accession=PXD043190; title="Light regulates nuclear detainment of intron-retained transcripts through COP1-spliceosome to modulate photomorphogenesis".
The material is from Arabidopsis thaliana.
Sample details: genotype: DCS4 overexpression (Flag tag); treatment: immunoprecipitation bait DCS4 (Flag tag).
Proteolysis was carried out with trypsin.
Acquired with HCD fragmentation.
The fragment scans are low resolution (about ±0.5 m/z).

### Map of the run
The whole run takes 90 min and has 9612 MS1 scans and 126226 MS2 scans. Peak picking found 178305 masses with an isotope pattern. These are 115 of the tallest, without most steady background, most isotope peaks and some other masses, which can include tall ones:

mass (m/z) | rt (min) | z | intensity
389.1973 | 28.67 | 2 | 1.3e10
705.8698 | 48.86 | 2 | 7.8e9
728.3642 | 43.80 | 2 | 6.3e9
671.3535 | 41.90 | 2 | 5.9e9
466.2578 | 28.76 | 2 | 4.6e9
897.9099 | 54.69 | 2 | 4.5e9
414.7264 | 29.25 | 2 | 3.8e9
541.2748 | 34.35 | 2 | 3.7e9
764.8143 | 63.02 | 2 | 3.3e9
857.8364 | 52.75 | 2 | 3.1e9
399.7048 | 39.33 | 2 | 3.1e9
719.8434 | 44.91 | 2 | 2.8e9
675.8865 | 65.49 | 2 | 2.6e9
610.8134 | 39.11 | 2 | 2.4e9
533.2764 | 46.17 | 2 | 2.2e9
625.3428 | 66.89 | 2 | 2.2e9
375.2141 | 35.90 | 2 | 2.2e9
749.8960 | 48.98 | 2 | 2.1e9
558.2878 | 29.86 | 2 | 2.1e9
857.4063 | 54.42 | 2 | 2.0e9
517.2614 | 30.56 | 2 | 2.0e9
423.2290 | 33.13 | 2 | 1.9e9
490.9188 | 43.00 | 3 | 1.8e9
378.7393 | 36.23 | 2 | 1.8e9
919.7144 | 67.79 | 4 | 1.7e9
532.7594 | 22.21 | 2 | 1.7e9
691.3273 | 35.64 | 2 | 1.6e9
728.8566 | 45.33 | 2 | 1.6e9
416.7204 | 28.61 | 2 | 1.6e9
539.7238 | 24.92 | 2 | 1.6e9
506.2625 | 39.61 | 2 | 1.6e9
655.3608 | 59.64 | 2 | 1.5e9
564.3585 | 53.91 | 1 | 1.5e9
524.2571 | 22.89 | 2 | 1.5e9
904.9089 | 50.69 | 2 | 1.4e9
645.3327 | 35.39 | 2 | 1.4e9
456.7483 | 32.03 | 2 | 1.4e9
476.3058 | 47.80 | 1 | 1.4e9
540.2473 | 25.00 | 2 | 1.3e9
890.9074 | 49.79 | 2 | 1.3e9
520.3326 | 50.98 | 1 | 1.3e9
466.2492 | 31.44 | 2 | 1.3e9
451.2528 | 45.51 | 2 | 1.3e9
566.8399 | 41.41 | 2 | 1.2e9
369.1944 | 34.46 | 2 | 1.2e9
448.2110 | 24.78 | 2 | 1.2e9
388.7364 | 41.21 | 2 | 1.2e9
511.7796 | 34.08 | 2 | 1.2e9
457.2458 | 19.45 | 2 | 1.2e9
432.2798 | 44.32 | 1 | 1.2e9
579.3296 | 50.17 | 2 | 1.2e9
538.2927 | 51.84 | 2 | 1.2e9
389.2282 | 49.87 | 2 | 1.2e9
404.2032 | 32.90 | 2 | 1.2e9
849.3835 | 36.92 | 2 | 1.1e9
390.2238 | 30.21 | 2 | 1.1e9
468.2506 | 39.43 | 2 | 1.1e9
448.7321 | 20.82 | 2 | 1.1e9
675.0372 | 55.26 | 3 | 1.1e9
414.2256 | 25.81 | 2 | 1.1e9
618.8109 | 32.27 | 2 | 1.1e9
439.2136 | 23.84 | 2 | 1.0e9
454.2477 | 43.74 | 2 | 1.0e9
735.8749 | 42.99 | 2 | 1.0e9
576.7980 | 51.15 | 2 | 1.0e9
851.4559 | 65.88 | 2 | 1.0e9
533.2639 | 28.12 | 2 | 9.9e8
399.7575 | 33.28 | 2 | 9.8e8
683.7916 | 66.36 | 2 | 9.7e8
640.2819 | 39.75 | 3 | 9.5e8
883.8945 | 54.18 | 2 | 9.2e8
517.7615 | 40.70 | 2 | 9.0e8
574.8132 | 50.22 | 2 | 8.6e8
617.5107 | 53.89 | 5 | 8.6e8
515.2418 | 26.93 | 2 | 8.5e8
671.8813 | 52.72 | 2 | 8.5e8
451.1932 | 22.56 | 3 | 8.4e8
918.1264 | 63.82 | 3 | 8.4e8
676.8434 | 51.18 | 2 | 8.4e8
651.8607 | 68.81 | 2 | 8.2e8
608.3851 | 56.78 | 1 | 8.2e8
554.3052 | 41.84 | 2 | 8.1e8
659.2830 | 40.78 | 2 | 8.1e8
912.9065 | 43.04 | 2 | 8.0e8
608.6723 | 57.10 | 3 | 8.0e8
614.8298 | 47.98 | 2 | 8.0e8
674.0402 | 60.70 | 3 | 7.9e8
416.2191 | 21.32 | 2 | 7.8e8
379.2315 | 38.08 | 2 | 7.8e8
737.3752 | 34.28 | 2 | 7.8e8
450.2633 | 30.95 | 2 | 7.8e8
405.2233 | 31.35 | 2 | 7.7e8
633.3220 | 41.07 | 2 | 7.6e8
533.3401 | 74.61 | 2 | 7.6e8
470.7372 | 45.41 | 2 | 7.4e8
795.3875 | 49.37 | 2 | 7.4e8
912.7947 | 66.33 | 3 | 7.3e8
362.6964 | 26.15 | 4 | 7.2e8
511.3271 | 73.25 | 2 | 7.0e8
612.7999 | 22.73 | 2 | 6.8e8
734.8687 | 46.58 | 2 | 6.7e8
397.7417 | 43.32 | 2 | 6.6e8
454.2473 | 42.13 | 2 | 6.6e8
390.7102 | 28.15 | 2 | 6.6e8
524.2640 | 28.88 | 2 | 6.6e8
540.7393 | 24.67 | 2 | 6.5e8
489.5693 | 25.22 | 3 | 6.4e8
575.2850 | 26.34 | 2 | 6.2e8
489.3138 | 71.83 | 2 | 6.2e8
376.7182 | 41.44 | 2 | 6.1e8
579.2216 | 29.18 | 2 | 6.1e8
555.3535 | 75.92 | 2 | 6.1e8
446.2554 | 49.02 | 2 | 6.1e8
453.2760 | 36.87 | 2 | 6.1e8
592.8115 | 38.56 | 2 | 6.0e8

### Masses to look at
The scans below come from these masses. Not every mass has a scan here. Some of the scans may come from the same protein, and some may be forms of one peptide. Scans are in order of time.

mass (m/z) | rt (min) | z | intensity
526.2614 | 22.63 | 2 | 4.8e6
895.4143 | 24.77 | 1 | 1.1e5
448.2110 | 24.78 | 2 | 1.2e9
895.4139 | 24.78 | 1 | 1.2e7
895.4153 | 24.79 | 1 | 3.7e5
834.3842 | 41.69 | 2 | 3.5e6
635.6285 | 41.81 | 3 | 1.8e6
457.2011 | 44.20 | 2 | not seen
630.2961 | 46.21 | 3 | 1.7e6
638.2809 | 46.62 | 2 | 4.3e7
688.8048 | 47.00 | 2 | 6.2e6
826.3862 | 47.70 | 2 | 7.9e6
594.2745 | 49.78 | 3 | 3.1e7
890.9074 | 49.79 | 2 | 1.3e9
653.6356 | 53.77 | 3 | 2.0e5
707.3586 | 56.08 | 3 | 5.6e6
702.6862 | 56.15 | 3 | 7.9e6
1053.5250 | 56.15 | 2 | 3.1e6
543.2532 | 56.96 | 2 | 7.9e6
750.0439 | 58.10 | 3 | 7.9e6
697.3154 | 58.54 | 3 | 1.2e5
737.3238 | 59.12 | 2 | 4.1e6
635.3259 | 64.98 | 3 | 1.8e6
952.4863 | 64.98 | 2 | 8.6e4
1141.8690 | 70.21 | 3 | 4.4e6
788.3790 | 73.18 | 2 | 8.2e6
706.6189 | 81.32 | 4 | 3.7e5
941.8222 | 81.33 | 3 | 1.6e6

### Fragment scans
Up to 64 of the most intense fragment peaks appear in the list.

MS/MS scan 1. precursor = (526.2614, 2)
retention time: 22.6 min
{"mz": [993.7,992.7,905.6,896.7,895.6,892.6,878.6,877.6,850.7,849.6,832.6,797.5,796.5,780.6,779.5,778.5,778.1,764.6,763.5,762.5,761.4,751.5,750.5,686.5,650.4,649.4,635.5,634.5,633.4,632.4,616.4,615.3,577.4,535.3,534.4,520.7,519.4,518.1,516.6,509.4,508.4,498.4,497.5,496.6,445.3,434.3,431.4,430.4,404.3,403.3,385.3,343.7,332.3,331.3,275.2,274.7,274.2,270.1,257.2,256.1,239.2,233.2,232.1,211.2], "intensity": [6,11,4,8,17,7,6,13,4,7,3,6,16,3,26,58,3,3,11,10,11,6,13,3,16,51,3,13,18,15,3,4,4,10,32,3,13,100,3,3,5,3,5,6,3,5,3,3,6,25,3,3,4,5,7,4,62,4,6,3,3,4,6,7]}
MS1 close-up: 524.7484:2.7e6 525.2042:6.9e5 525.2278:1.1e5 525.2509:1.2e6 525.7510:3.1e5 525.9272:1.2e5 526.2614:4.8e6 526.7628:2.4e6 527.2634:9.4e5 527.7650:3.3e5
Peak assignments: 274.2 is y2 +VR, 403.3 is y3 +E, 633.4 is y5 +DD, 796.5 is y6 +Y, 895.6 is y7 +V, 534.4 is b4, 649.4 is b5 +D, 778.5 is b6 +E, 877.6 is b7 +V, 257.2 is y2-NH3, 385.3 is y3-H2O, 615.3 is y5-H2O, 239.2 is b2-NH3, 632.4 is b5-NH3, 761.4 is b6-NH3, 750.5 is a6, 404.3 is y3 13C, 535.3 is b4 13C, 650.4 is b5 13C, 779.5 is b6 13C, 797.5 is y6 13C, 896.7 is y7 13C
Top candidate: RVYDDEVR, 0.99

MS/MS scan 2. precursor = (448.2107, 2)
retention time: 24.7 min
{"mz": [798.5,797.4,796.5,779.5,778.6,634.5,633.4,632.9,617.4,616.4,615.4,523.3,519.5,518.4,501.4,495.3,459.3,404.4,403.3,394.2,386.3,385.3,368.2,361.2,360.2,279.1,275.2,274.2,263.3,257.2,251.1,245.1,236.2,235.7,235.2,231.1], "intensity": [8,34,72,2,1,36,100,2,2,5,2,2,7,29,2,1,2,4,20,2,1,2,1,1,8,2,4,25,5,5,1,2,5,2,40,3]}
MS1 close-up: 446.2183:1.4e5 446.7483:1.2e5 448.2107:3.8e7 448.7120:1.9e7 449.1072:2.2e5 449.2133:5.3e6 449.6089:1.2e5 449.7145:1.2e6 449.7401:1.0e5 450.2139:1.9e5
Against scan 1, the neutral mass is about 156.10 Da lighter. The peaks in common include that scan's y2, y3, y5 and y6.
Peak assignments: 274.2 is y2 +VR, 403.3 is y3 +E, 518.4 is y4 +D, 633.4 is y5 +D, 796.5 is y6 +Y, 263.3 is b2 +VY, 257.2 is y2-NH3, 616.4 is y5-NH3, 779.5 is y6-NH3, 245.1 is b2-H2O, 360.2 is b3-H2O, 235.2 is a2, 361.2 is b3-H2O 13C, 404.4 is y3 13C, 519.5 is y4 13C, 617.4 is y5-NH3 13C, 634.5 is y5 13C, 797.4 is y6 13C
Top candidate: VYDDEVR, 0.99

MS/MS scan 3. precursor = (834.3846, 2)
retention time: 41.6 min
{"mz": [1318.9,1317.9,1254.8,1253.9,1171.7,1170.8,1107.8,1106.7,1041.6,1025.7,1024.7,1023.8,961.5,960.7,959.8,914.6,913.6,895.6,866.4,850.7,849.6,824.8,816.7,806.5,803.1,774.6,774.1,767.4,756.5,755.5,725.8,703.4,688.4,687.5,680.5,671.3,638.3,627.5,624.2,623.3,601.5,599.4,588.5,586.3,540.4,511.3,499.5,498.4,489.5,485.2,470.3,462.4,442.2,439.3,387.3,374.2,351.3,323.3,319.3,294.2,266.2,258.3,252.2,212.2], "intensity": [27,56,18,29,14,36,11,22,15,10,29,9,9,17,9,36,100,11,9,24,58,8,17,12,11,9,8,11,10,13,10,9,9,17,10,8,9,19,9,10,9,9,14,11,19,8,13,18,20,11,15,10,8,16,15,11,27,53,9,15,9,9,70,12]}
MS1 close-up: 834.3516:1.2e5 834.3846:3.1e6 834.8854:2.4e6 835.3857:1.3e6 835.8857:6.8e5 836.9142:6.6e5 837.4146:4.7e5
Peak assignments: 439.3 is y3 +YEK, 540.4 is y4 +T, 687.5 is y5 +M[+15.9949], 913.6 is y7 +PE, 1041.6 is y8 +Q, 1170.8 is y9 +E, 1317.9 is y10 +F, 252.2 is b3 +GPP, 351.3 is b4 +V, 498.4 is b5 +F, 627.5 is b6 +E, 755.5 is b7 +Q, 258.3 is y2-H2O, 323.3 is a4, 470.3 is a5, 599.4 is a6, 688.4 is y5 13C, 914.6 is y7 13C, 1171.7 is y9 13C, 1318.9 is y10 13C
Top candidate: GPPVFEQPEM[+15.9949]TYEK, 0.99

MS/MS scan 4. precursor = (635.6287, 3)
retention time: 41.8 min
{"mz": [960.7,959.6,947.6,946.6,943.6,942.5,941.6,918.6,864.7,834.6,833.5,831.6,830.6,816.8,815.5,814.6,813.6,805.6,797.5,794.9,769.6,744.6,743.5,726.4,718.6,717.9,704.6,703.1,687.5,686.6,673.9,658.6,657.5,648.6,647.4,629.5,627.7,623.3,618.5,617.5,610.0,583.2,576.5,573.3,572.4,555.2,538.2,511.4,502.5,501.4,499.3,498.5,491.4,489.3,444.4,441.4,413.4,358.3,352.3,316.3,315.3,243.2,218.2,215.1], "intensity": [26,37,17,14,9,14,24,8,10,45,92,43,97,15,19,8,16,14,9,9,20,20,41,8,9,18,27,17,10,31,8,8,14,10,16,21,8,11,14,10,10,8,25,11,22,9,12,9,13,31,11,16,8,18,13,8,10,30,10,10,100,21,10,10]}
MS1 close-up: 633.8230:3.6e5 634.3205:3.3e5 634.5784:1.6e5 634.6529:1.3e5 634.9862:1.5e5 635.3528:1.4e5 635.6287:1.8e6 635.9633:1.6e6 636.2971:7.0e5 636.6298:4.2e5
Peak assignments: 218.2 is y2 +AK, 315.3 is y3 +P, 444.4 is y4 +E, 501.4 is y5 +G, 572.4 is y6 +A, 686.6 is y7 +N, 743.5 is y8 +G, 830.6 is y9 +S, 959.6 is y10 +E, 358.3 is b3 +PIM[+15.9949], 489.3 is b4 +M, 576.5 is b5 +S, 647.4 is b6 +A, 704.6 is b7 +G, 833.5 is b8 +E, 946.6 is b9 +L, 703.1 is b14++, 726.4 is y8-NH3, 815.5 is b8-H2O, 502.5 is y5 13C, 573.3 is y6 13C, 687.5 is y7 13C, 744.6 is y8 13C, 831.6 is y9 13C, 834.6 is b8 13C, 960.7 is y10 13C
Top candidate: PIM[+15.9949]MSAGELESGNAGEPAK, 0.65; else PIMM[+15.9949]SAGELESGNAGEPAK, 0.35
The doubt is over which residue is modified.

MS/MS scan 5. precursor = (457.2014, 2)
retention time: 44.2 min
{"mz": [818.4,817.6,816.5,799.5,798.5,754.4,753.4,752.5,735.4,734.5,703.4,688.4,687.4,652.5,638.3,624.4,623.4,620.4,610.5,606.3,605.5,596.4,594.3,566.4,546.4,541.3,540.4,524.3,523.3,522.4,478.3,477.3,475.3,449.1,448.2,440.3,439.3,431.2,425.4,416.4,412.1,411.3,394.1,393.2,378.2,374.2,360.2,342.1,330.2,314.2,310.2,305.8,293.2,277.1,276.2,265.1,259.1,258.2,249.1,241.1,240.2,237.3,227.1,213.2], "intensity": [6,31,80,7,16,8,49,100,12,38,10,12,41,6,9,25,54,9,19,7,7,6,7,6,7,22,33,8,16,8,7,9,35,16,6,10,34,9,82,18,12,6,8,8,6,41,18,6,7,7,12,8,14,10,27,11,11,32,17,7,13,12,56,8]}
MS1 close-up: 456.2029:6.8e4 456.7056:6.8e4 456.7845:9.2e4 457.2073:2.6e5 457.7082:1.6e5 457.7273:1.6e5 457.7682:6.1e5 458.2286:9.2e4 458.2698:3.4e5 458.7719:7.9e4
Compared with scan 3, this peptide measures about 754.37 Da lighter. The peaks in common include that scan's y3, y4 and y5.
Peak assignments: 276.2 is y2 +EK, 439.3 is y3 +Y, 540.4 is y4 +T, 687.4 is y5 +M[+15.9949], 816.5 is y6 +E, 227.1 is b2 +PE, 374.2 is b3 +M[+15.9949], 475.3 is b4 +T, 638.3 is b5 +Y, 522.4 is y4-H2O, 523.3 is y4-NH3, 620.4 is b5-H2O, 440.3 is y3 13C, 688.4 is y5 13C, 817.6 is y6 13C
Top candidate: PEM[+15.9949]TYEK, 0.99

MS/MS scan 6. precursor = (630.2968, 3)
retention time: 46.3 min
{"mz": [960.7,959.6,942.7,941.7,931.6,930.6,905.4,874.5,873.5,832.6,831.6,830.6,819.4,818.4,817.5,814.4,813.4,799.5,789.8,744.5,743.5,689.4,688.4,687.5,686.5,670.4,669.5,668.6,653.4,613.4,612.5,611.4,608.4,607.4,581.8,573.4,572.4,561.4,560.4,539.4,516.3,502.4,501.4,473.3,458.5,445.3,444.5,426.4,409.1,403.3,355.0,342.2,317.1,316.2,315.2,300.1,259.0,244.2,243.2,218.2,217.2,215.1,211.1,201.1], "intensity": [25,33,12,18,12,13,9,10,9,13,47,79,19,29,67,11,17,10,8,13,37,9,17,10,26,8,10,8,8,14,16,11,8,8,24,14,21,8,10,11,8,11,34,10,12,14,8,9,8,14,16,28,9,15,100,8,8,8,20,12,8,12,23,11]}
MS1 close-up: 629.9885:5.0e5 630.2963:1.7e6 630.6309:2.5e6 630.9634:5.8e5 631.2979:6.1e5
Peak assignments: 218.2 is y2 +AK, 315.2 is y3 +P, 444.5 is y4 +E, 501.4 is y5 +G, 572.4 is y6 +A, 686.5 is y7 +N, 743.5 is y8 +G, 830.6 is y9 +S, 959.6 is y10 +E, 211.1 is b2 +PI, 342.2 is b3 +M, 473.3 is b4 +M, 560.4 is b5 +S, 688.4 is b7 +AG, 817.5 is b8 +E, 930.6 is b9 +L, 426.4 is y4-H2O, 668.6 is y7-H2O, 799.5 is b8-H2O, 502.4 is y5 13C, 687.5 is y7 13C, 689.4 is b7 13C, 744.5 is y8 13C, 818.4 is b8 13C, 831.6 is y9 13C, 960.7 is y10 13C
Top candidate: PIMMSAGELESGNAGEPAK, 0.99

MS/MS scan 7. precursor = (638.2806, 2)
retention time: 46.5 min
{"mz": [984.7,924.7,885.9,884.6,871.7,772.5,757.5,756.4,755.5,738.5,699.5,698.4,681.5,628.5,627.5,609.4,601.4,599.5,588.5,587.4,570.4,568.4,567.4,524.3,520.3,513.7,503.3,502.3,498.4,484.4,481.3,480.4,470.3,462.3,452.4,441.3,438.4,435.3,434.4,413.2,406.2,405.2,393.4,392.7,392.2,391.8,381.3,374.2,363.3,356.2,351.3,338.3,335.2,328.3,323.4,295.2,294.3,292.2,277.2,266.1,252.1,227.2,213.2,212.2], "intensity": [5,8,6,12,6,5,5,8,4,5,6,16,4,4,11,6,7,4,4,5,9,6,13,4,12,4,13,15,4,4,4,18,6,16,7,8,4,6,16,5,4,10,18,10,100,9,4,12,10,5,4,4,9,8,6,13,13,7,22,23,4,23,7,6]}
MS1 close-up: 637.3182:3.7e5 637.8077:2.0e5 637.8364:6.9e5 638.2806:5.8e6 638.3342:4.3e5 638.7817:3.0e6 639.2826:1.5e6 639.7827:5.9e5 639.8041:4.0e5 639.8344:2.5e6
Peak assignments: 295.2 is y2 +EM[+15.9949], 392.2 is y3 +P, 520.3 is y4 +Q, 381.3 is b4, 480.4 is b5 +V, 627.5 is b6 +F, 756.4 is b7 +E, 884.6 is b8 +Q, 277.2 is y2-H2O, 374.2 is y3-H2O, 502.3 is y4-H2O, 266.1 is b3-H2O, 363.3 is b4-H2O, 462.3 is b5-H2O, 609.4 is b6-H2O, 738.5 is b7-H2O, 481.3 is b5 13C, 628.5 is b6 13C, 757.5 is b7 13C
Top candidate: EGPPVFEQPEM[+15.9949], 0.99

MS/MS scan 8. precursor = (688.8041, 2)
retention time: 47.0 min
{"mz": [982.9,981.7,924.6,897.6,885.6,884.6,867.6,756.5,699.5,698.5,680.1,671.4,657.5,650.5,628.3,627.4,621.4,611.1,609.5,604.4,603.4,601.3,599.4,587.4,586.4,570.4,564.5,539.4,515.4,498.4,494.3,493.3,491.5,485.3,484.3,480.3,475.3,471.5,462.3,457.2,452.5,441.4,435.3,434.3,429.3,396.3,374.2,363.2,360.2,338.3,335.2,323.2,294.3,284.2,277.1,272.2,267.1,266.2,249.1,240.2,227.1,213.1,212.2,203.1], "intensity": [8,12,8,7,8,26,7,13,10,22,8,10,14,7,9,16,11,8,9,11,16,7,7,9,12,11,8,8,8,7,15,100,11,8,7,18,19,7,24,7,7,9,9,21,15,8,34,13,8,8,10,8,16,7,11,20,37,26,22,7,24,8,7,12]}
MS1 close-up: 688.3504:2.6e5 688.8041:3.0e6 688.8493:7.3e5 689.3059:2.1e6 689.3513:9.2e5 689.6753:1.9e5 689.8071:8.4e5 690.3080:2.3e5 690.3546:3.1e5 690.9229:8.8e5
Against scan 7, this peptide measures about 101.05 Da heavier. Shared peaks include that scan's b5, b6, b7 and b8. Moved by the same mass: that scan's y2 to 396.3 (y3 here), y3 to 493.3 (y4 here), y4 to 621.4 (y5 here).
Peak assignments: 267.1 is y2 +M[+15.9949]T, 396.3 is y3 +E, 493.3 is y4 +P, 621.4 is y5 +Q, 284.2 is b3 +EGP, 480.3 is b5 +PV, 627.4 is b6 +F, 756.5 is b7 +E, 884.6 is b8 +Q, 475.3 is y4-H2O, 603.4 is y5-H2O, 266.2 is b3-H2O, 462.3 is b5-H2O, 609.5 is b6-H2O, 867.6 is b8-NH3, 599.4 is a6, 680.1 is prec-H2O++, 494.3 is y4 13C, 885.6 is b8 13C
Top candidate: EGPPVFEQPEM[+15.9949]T, 0.99

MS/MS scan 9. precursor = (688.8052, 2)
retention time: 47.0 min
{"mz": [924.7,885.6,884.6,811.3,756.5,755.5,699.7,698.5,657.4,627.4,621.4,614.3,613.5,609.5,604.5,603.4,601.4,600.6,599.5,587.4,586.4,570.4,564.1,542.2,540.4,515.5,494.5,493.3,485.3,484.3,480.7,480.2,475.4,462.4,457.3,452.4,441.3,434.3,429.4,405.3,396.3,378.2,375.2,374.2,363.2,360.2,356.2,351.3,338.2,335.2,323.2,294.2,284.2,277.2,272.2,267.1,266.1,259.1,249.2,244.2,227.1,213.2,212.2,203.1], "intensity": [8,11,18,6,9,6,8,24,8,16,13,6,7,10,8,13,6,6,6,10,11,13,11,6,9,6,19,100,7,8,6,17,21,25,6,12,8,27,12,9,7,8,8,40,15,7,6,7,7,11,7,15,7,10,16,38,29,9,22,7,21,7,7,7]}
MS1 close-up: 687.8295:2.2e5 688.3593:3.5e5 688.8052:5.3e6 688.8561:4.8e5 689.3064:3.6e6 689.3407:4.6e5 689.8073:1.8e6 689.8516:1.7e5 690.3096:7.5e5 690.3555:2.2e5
The same precursor as scan 8 and at about the same time. Shared peaks include that scan's b5, b6, b7, b8, y2, y3, y4 and y5.
Peak assignments: 267.1 is y2 +M[+15.9949]T, 396.3 is y3 +E, 493.3 is y4 +P, 621.4 is y5 +Q, 284.2 is b3 +EGP, 480.2 is b5 +PV, 627.4 is b6 +F, 756.5 is b7 +E, 884.6 is b8 +Q, 249.2 is y2-H2O, 378.2 is y3-H2O, 475.4 is y4-H2O, 603.4 is y5-H2O, 266.1 is b3-H2O, 363.2 is b4-H2O, 462.4 is b5-H2O, 609.5 is b6-H2O, 452.4 is a5, 599.5 is a6, 494.5 is y4 13C, 885.6 is b8 13C
Top candidate: EGPPVFEQPEM[+15.9949]T, 0.99

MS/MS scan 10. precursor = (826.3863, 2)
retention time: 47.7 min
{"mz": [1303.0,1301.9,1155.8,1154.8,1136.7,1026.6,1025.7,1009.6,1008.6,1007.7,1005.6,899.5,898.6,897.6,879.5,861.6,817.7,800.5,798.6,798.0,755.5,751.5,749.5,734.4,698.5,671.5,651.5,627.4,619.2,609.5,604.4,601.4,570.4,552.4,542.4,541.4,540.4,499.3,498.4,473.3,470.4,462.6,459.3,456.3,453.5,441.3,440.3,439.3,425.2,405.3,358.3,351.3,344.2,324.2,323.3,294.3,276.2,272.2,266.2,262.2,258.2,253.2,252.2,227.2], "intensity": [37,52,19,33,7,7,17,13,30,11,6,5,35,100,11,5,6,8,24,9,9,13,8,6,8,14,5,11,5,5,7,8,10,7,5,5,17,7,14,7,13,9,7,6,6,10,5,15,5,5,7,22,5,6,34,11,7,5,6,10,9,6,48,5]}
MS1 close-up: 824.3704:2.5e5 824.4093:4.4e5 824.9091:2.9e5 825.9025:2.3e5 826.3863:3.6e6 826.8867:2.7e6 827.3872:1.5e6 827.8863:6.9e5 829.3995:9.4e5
Compared with scan 3, the neutral mass is about 16.00 Da lighter. Shared peaks include that scan's b3, b4, b5, b6, b7, y3 and y4. Moved by the same mass: scan 3's y5 to 671.5, y7 to 897.6, y8 to 1025.7, y9 to 1154.8, y10 to 1301.9.
Peak assignments: 276.2 is y2 +EK, 439.3 is y3 +Y, 540.4 is y4 +T, 671.5 is y5 +M, 800.5 is y6 +E, 897.6 is y7 +P, 1025.7 is y8 +Q, 1154.8 is y9 +E, 1301.9 is y10 +F, 651.5 is y10++, 749.5 is y12++ +PV, 798.0 is y13++ +P, 252.2 is b3 +GPP, 351.3 is b4 +V, 498.4 is b5 +F, 627.4 is b6 +E, 755.5 is b7 +Q, 879.5 is y7-H2O, 1007.7 is y8-H2O, 1008.6 is y8-NH3, 1136.7 is y9-H2O, 609.5 is b6-H2O, 323.3 is a4, 470.4 is a5, 440.3 is y3 13C, 541.4 is y4 13C, 898.6 is y7 13C, 1009.6 is y8-NH3 13C, 1026.6 is y8 13C, 1155.8 is y9 13C, 1303.0 is y10 13C
Top candidate: GPPVFEQPEMTYEK, 0.99

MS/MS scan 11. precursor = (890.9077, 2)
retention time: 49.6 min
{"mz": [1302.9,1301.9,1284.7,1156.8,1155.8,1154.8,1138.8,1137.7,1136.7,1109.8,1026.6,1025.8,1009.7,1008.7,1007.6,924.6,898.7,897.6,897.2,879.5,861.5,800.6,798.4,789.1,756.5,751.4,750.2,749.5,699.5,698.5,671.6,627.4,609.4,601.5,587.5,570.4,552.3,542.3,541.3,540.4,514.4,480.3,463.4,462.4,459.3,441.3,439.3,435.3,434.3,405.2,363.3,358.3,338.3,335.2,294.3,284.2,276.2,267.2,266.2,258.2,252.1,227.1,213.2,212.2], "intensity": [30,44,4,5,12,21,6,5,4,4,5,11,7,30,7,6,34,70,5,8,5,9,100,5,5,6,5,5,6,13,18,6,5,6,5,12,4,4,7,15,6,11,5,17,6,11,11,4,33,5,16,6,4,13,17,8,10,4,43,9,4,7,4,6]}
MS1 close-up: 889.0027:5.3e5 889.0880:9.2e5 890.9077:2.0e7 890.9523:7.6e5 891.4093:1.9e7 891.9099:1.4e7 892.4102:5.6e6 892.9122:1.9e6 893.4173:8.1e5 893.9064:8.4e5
Compared with scan 10, this peptide measures about 129.04 Da heavier. Recurring here: scan 10's y4, y5, y6, y7, y8, y9, y10 and y13++. Shifted by that mass: that scan's b4 to 480.3 (b5 here), b5 to 627.4 (b6 here), b6 to 756.5 (b7 here).
Peak assignments: 276.2 is y2 +EK, 439.3 is y3 +Y, 540.4 is y4 +T, 671.6 is y5 +M, 800.6 is y6 +E, 897.6 is y7 +P, 1025.8 is y8 +Q, 1154.8 is y9 +E, 1301.9 is y10 +F, 798.4 is y13++ +PPV, 284.2 is b3 +EGP, 480.3 is b5 +PV, 627.4 is b6 +F, 756.5 is b7 +E, 879.5 is y7-H2O, 1007.6 is y8-H2O, 1008.7 is y8-NH3, 1136.7 is y9-H2O, 1137.7 is y9-NH3, 1284.7 is y10-NH3, 266.2 is b3-H2O, 363.3 is b4-H2O, 462.4 is b5-H2O, 609.4 is b6-H2O, 463.4 is b5-H2O 13C, 541.3 is y4 13C, 898.7 is y7 13C, 1009.7 is y8-NH3 13C, 1026.6 is y8 13C, 1155.8 is y9 13C, 1302.9 is y10 13C
Top candidate: EGPPVFEQPEMTYEK, 0.99

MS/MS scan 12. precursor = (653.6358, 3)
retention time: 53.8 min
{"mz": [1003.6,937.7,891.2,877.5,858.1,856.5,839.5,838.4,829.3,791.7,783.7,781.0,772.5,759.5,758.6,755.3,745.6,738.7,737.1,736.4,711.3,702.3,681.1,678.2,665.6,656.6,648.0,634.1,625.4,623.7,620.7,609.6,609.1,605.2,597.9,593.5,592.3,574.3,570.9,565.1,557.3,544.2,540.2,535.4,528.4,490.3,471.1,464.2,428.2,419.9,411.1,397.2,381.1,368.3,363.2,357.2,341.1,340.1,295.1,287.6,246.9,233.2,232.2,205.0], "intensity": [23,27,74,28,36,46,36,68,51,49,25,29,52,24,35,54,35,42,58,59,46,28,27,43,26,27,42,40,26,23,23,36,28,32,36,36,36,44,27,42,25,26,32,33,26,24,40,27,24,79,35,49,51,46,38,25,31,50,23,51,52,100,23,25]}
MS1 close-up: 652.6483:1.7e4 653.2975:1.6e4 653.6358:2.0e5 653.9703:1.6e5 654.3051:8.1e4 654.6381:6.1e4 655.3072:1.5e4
Peak assignments: 233.2 is y2 +TL, 205.0 is b2 +M[+15.9949]G, 363.2 is b4 +GT, 464.2 is b5 +T, 755.3 is b7 +QY, 856.5 is b8 +T, 535.4 is b10++ +VN, 656.6 is b12++ +NQ, 592.3 is b6 or b11++
Top candidate: M[+15.9949]GGTTQYTVNNQMVNATL, 0.80

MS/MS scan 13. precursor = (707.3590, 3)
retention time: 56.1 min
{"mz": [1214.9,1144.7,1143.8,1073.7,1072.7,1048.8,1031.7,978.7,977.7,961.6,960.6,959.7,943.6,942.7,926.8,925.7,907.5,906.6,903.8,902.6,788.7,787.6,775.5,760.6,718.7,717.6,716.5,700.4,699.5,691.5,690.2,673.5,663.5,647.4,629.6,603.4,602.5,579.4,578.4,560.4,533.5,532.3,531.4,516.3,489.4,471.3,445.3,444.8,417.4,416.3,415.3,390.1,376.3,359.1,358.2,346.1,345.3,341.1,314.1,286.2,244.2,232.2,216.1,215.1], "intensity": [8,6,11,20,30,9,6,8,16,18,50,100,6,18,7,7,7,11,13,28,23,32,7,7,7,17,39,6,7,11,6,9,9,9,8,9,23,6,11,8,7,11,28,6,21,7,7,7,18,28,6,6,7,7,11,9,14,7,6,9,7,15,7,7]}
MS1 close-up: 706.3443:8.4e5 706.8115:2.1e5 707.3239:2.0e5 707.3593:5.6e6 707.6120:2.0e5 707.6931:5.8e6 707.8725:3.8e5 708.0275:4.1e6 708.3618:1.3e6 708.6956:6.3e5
Peak assignments: 232.2 is y2 +GR, 345.3 is y3 +I, 416.3 is y4 +A, 531.4 is y5 +D, 602.5 is y6 +A, 716.5 is y7 +N, 787.6 is y8 +A, 902.6 is y9 +D, 959.7 is y10 +G, 1072.7 is y11 +L, 1214.9 is y13 +AA, 314.1 is b3 +LAE, 415.3 is b4 +T, 578.4 is b5 +Y, 691.5 is b6 +L, 906.6 is b8 +SQ, 977.7 is b9 +A, 489.4 is b9++, 1048.8 is b10 +A, 215.1 is y2-NH3, 699.5 is y7-NH3, 471.3 is y10-H2O++, 560.4 is b5-H2O, 673.5 is b6-H2O, 1031.7 is b10-NH3, 286.2 is a3, 1143.8 is y12 or b11-H2O, 532.3 is y5 13C, 603.4 is y6 13C, 717.6 is y7 13C, 903.8 is y9 13C, 907.5 is b8 13C, 960.6 is y10 13C, 978.7 is b9 13C, 1073.7 is y11 13C
Top candidate: LAETYLSQAALGDANADAIGR, 0.99

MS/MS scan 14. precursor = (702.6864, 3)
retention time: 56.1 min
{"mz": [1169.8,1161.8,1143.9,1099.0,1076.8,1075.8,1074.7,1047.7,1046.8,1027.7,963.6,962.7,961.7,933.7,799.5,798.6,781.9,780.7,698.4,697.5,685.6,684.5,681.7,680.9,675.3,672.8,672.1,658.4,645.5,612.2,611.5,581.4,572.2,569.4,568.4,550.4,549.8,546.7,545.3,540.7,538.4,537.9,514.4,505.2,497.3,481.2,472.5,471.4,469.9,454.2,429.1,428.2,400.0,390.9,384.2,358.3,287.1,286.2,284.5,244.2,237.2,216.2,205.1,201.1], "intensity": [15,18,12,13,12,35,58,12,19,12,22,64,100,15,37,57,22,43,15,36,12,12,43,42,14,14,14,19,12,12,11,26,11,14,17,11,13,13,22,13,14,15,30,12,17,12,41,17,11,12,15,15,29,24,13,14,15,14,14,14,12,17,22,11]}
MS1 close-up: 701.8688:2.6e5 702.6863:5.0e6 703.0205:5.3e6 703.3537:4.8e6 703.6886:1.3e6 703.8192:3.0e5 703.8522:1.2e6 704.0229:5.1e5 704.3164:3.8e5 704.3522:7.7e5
Peak assignments: 205.1 is y2 +AD, 505.2 is y5 +DAN, 675.3 is y7 +LG, 497.3 is b4, 568.4 is b5 +A, 697.5 is b6 +E, 798.6 is b7 +T, 400.0 is b7++, 961.7 is b8 +Y, 1074.7 is b9 +L, 537.9 is b9++, 1161.8 is b10 +S, 581.4 is b10++, 645.5 is b11++ +Q, 680.9 is b12++ +A, 658.4 is y7-NH3, 672.1 is b12-H2O++, 698.4 is b6 13C, 799.5 is b7 13C, 962.7 is b8 13C, 1075.8 is b9 13C
Top candidate: RVQLAETYLSQAALGDANAD, 0.99

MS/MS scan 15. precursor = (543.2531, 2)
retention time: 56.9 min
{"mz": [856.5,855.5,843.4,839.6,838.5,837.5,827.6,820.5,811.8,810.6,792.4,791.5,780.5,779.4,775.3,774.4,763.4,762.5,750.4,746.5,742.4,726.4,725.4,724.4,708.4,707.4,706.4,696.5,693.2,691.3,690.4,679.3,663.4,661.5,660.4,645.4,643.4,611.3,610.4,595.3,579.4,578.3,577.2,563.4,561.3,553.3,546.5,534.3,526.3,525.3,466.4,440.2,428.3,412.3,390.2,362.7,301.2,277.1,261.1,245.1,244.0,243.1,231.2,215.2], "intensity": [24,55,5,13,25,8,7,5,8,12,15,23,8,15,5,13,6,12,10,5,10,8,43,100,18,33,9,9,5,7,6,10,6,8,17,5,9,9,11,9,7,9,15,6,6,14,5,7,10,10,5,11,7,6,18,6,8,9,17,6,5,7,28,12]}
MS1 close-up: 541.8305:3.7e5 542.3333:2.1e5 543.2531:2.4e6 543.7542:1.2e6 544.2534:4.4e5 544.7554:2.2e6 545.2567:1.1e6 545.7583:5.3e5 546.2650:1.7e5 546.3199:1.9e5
Peak assignments: 231.2 is y2 +LV, 696.5 is y6, 261.1 is b2 +LM[+15.9949], 390.2 is b3 +E, 553.3 is b4 +Y, 610.4 is b5 +G, 724.4 is b6 +N, 855.5 is b7 +M, 706.4 is b6-H2O, 707.4 is b6-NH3, 837.5 is b7-H2O, 838.5 is b7-NH3, 525.3 is a4, 708.4 is b6-NH3 13C, 725.4 is b6 13C, 839.6 is b7-NH3 13C, 856.5 is b7 13C
Top candidate: LM[+15.9949]EYGNMLV, 0.99

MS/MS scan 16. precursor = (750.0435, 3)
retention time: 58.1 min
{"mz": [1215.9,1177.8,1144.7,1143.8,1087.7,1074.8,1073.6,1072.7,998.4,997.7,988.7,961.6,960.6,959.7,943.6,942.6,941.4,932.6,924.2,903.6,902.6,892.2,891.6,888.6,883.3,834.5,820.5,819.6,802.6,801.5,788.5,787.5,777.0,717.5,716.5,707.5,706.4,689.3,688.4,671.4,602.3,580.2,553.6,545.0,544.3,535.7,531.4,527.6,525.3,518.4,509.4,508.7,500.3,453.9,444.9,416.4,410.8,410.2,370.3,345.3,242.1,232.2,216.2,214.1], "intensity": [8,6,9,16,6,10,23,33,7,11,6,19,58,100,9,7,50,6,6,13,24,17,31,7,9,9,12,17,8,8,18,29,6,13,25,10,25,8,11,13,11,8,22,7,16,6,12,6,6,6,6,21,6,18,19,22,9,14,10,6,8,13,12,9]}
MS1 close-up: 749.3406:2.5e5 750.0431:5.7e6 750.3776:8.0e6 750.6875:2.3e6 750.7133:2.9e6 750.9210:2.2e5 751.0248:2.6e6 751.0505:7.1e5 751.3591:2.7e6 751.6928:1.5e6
Compared with scan 13, the neutral mass is about 128.05 Da heavier. The peaks in common include scan 13's y4, y5, y6, y7, y8, y9, y10 and y11. Shifted by that mass, divided by the ion's charge: scan 13's b5 to 706.4 (b6 here), b6 to 819.6 (b7 here), b9++ to 553.6 (b10++ here).
Peak assignments: 232.2 is y2 +GR, 345.3 is y3 +I, 416.4 is y4 +A, 531.4 is y5 +D, 602.3 is y6 +A, 716.5 is y7 +N, 787.5 is y8 +A, 902.6 is y9 +D, 959.7 is y10 +G, 1072.7 is y11 +L, 1143.8 is y12 +A, 242.1 is b2 +QL, 706.4 is b6, 819.6 is b7 +L, 453.9 is b8++ +S, 553.6 is b10++ +QA, 942.6 is y10-NH3, 525.3 is b5-H2O, 688.4 is b6-H2O, 801.5 is b7-H2O, 888.6 is b8-H2O, 1087.7 is b10-H2O, 580.2 is b11-H2O++, 943.6 is b19-H2O++, 707.5 is b6 13C, 717.5 is y7 13C, 788.5 is y8 13C, 903.6 is y9 13C, 960.6 is y10 13C, 1073.6 is y11 13C, 1144.7 is y12 13C
Top candidate: QLAETYLSQAALGDANADAIGR, 0.99

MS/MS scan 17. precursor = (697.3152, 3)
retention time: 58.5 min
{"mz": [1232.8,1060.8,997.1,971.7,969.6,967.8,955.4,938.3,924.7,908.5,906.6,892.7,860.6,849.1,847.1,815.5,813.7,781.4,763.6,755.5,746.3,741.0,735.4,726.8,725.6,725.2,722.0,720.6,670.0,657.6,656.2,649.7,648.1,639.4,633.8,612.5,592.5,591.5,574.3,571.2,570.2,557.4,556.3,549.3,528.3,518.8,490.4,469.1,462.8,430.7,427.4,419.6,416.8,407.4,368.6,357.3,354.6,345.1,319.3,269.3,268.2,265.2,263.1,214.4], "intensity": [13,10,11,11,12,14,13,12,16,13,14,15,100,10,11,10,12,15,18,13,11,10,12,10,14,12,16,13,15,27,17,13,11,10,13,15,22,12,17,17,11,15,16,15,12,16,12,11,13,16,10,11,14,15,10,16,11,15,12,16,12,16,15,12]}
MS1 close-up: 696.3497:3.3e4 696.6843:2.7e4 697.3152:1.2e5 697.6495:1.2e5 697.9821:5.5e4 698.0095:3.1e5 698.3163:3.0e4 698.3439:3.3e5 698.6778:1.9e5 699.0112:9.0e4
Peak assignments: 263.1 is y2 +LM, 549.3 is y5 +NAT, 755.5 is b7, 955.4 is b9 +TV, 722.0 is b13++, 345.1 is b4-H2O, 574.3 is b6-H2O, 592.5 is b11++ or b6
Top candidate: M[+15.9949]GGTTQYTVNNQMVNATLM, 0.80

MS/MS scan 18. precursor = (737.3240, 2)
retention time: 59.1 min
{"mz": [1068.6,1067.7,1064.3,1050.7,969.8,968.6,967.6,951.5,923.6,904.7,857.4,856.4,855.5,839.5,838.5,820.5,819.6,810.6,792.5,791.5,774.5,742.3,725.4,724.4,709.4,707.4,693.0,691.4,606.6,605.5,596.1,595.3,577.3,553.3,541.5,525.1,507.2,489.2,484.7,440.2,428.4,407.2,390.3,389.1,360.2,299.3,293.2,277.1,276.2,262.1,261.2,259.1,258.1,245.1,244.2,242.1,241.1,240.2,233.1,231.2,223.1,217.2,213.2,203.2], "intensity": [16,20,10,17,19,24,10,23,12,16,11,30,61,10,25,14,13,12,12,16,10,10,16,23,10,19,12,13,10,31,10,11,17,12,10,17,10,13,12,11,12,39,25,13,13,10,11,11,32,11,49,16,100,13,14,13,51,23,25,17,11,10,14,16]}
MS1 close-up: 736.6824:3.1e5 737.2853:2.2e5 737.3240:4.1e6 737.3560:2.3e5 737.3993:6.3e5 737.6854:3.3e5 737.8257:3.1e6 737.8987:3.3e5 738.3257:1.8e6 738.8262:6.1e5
Compared with scan 15, this peptide measures about 388.14 Da heavier. Recurring here: scan 15's b2, b3, b4, b6 and b7.
Peak assignments: 276.2 is y2 +EQ, 407.2 is y3 +M, 261.2 is b2 +LM[+15.9949], 390.3 is b3 +E, 553.3 is b4 +Y, 724.4 is b6 +GN, 855.5 is b7 +M, 968.6 is b8 +L, 1067.7 is b9 +V, 707.4 is b6-NH3, 951.5 is b8-NH3, 233.1 is a2, 856.4 is b7 13C, 1068.6 is b9 13C
Top candidate: LM[+15.9949]EYGNMLVMEQ, 0.98

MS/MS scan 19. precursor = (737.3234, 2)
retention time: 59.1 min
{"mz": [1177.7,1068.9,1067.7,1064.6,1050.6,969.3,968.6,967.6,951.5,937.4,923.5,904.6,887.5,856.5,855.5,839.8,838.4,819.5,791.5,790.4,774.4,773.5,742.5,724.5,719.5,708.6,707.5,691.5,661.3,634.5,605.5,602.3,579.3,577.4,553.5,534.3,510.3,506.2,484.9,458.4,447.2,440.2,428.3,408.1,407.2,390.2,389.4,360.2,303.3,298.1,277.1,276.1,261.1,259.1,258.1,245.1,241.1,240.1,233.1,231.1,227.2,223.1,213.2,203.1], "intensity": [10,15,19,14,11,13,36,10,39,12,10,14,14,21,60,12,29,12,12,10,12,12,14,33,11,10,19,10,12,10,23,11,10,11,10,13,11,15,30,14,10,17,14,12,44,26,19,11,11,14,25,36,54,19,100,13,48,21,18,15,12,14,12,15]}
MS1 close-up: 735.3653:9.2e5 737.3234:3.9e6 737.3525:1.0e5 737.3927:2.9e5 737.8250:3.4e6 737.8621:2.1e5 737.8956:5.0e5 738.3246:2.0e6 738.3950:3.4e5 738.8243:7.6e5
The same precursor as scan 18 and at about the same time. A modification may sit on another residue here, which would move the fragments between the two sites. Recurring here: that scan's b7, b8, b9, y2 and y3.
Peak assignments: 276.1 is y2 +EQ, 407.2 is y3 +M, 506.2 is y4 +V, 937.4 is y8, 245.1 is b2 +LM, 855.5 is b7, 968.6 is b8 +L, 1067.7 is b9 +V, 390.2 is y3-NH3, 602.3 is y5-NH3, 227.2 is b2-H2O, 838.4 is b7-NH3, 951.5 is b8-NH3, 1050.6 is b9-NH3, 408.1 is y3 13C, 856.5 is b7 13C, 1068.9 is b9 13C
Top candidate: LMEYGNM[+15.9949]LVMEQ, 0.50; else LM[+15.9949]EYGNMLVMEQ, 0.50
The doubt is over which residue is modified.

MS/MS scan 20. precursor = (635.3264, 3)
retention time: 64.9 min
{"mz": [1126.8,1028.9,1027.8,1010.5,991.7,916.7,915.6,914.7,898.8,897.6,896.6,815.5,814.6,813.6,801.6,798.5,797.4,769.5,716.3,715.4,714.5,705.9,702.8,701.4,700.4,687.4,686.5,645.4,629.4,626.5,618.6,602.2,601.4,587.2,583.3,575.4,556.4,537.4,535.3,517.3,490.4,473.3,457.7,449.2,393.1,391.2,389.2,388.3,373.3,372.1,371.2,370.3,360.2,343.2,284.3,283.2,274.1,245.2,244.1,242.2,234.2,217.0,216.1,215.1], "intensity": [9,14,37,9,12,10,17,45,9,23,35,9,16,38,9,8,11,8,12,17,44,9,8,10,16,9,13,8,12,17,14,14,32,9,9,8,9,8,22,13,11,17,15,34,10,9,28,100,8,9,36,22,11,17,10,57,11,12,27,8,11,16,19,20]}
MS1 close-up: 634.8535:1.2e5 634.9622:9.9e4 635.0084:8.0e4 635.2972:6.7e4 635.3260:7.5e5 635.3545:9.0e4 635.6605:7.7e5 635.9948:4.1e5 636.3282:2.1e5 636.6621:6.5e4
Peak assignments: 234.2 is y2 +QS, 388.3 is y4 +PG, 535.3 is y5 +F, 601.4 is b5, 714.5 is b6 +I, 813.6 is b7 +V, 914.7 is b8 +T, 1027.8 is b9 +L, 1126.8 is b10 +V, 370.3 is y4-H2O, 645.4 is y6-H2O, 686.5 is a6, 389.2 is y4 13C, 602.2 is b5 13C, 715.4 is b6 13C, 814.6 is b7 13C, 915.6 is b8 13C, 1028.9 is b9 13C
Top candidate: IKDEDIVTLVDQFPGQS, 0.99

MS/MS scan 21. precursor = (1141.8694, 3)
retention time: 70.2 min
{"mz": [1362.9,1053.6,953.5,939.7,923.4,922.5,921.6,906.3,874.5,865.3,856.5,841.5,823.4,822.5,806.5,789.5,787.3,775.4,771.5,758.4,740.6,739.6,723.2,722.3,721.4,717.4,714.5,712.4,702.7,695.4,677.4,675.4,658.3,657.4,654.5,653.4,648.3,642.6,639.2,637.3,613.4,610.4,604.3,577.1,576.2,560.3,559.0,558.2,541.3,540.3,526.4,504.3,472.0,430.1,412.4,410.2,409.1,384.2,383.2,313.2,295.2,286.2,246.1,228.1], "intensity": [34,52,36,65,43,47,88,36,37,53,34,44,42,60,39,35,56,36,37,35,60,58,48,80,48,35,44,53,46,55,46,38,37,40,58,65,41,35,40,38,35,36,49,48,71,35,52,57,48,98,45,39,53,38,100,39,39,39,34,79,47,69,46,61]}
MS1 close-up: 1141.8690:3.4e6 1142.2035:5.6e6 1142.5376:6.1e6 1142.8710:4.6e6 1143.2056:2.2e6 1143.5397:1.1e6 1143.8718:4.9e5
Peak assignments: 286.2 is y3 +LPG, 939.7 is y9, 246.1 is b3 +MGG, 576.2 is b6 +TTQ, 739.6 is b7 +Y, 1053.6 is b10 +TVN
Top candidate: MGGTTQYTVNNQMVNATLM[+15.9949]NIADNPTNVQLPG, 0.35; else MGGTTQYTVNNQM[+15.9949]VNATLMNIADNPTNVQLPG, 0.20
The doubt is over which residue is modified.

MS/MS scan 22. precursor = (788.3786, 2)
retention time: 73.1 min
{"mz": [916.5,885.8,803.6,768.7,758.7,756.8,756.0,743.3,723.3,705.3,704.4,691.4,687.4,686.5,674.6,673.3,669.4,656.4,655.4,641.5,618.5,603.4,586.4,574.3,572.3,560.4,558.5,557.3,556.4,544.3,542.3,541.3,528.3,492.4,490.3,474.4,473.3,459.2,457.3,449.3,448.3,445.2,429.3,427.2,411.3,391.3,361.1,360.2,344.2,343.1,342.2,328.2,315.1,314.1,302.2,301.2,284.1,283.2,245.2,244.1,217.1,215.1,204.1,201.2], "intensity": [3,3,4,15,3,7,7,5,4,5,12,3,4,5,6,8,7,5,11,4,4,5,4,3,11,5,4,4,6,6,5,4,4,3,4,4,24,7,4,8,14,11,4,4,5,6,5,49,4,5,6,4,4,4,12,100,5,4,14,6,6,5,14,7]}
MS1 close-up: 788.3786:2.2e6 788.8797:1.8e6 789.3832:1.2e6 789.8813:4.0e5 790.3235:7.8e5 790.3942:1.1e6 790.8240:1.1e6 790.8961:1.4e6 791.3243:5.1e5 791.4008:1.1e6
Peak assignments: 204.1 is y2 +GQ, 301.2 is y3 +P, 448.3 is y4 +F, 691.4 is y6 +DQ, 245.2 is b2 +DE, 360.2 is b3 +D, 473.3 is b4 +I, 572.3 is b5 +V, 673.3 is b6 +T, 283.2 is y3-H2O, 284.1 is y3-NH3, 342.2 is b3-H2O, 655.4 is b6-H2O, 217.1 is a2, 445.2 is a4, 544.3 is a5, 361.1 is b3 13C, 474.4 is b4 13C, 656.4 is b6-H2O 13C
Top candidate: DEDIVTLVDQFPGQ, 0.99

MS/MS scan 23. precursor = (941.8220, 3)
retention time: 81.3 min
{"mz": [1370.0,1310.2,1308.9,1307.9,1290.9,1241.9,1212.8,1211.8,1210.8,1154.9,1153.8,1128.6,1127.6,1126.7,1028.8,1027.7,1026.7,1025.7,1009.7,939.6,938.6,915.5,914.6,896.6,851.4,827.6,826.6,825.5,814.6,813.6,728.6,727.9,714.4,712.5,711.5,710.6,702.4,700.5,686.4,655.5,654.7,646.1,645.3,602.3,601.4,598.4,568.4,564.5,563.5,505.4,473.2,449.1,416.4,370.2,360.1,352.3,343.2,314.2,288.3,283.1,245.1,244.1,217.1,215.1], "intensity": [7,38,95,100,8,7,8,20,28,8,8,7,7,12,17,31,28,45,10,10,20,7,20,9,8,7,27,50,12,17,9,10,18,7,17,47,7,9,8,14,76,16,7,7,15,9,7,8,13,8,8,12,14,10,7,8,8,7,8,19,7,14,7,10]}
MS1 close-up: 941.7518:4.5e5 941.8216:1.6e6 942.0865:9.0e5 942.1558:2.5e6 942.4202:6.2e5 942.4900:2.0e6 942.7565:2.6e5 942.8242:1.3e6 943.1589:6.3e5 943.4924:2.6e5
Compared with scan 20, the neutral mass is about 919.49 Da heavier. Shared peaks include that scan's b5, b6, b7, b8, b9 and b10. Moved by the same mass: scan 20's y2 to 1153.8 (y10 here), y4 to 1307.9 (y12 here).
Peak assignments: 288.3 is y2 +LR, 416.4 is y4 +GA, 563.5 is y5 +F, 710.6 is y6 +F, 825.5 is y7 +D, 938.6 is y8 +I, 1025.7 is y9 +S, 1153.8 is y10 +Q, 1210.8 is y11 +G, 1307.9 is y12 +P, 654.7 is y12++, 727.9 is y13++ +F, 601.4 is b5, 714.4 is b6 +I, 813.6 is b7 +V, 914.6 is b8 +T, 1027.7 is b9 +L, 1126.7 is b10 +V, 1241.9 is b11 +D, 1370.0 is b12 +Q, 896.6 is b8-H2O, 1009.7 is b9-H2O, 602.3 is b5 13C, 711.5 is y6 13C, 826.6 is y7 13C, 915.5 is b8 13C, 939.6 is y8 13C, 1026.7 is y9 13C, 1028.8 is b9 13C, 1127.6 is b10 13C, 1211.8 is y11 13C, 1308.9 is y12 13C
Top candidate: IKDEDIVTLVDQFPGQSIDFFGALR, 0.99

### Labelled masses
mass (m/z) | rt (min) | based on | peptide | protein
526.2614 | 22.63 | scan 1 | RVYDDEVR | RCA
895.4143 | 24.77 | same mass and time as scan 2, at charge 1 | VYDDEVR | RCA
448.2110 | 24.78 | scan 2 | VYDDEVR | RCA
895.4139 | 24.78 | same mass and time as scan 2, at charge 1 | VYDDEVR | RCA
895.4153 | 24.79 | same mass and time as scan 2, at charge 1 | VYDDEVR | RCA
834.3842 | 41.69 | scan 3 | GPPVFEQPEM[+15.9949]TYEK | RCA
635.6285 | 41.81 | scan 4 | PIM[+15.9949]MSAGELESGNAGEPAK (site uncertain) | RCA
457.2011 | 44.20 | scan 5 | PEM[+15.9949]TYEK | RCA
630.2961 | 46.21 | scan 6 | PIMMSAGELESGNAGEPAK | RCA
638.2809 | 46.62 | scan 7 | EGPPVFEQPEM[+15.9949] | RCA
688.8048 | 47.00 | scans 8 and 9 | EGPPVFEQPEM[+15.9949]T | RCA
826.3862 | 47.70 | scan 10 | GPPVFEQPEMTYEK | RCA
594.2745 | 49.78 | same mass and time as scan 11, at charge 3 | EGPPVFEQPEMTYEK | RCA
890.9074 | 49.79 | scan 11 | EGPPVFEQPEMTYEK | RCA
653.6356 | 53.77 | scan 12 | M[+15.9949]GGTTQYTVNNQMVNATL (uncertain) | RCA, if the peptide is right
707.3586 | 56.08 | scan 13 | LAETYLSQAALGDANADAIGR | RCA
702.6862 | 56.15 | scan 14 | RVQLAETYLSQAALGDANAD | RCA
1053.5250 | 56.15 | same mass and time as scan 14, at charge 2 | RVQLAETYLSQAALGDANAD | RCA
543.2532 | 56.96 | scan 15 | LM[+15.9949]EYGNMLV | RCA
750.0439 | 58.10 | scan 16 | QLAETYLSQAALGDANADAIGR | RCA
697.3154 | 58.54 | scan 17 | M[+15.9949]GGTTQYTVNNQMVNATLM (uncertain) | RCA, if the peptide is right
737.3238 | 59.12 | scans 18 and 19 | LM[+15.9949]EYGNMLVMEQ | RCA
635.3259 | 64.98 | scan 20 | IKDEDIVTLVDQFPGQS | RCA
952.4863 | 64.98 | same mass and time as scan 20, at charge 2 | IKDEDIVTLVDQFPGQS | RCA
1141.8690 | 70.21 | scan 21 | MGGTTQYTVNNQMVNATLM[+15.9949]NIADNPTNVQLPG (only a guess) | RCA, if the peptide is right
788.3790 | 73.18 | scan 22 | DEDIVTLVDQFPGQ | RCA
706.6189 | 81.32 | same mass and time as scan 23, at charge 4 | IKDEDIVTLVDQFPGQSIDFFGALR | RCA
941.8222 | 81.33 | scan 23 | IKDEDIVTLVDQFPGQSIDFFGALR | RCA

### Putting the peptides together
- Scans 1, 2, 3, 4, 5, 6, 7, 8, 9, 10, 11, 13, 14, 15, 16, 18, 19, 20, 22 and 23: 16 peptides of Ribulose bisphosphate carboxylase/oxygenase activase, chloroplastic (RCA, P10896). These scans cover residues 186-204, 325-349, 351-358, 378-404 and 409-432 of its 474 residues. Scans 12, 17 and 21 may belong here too.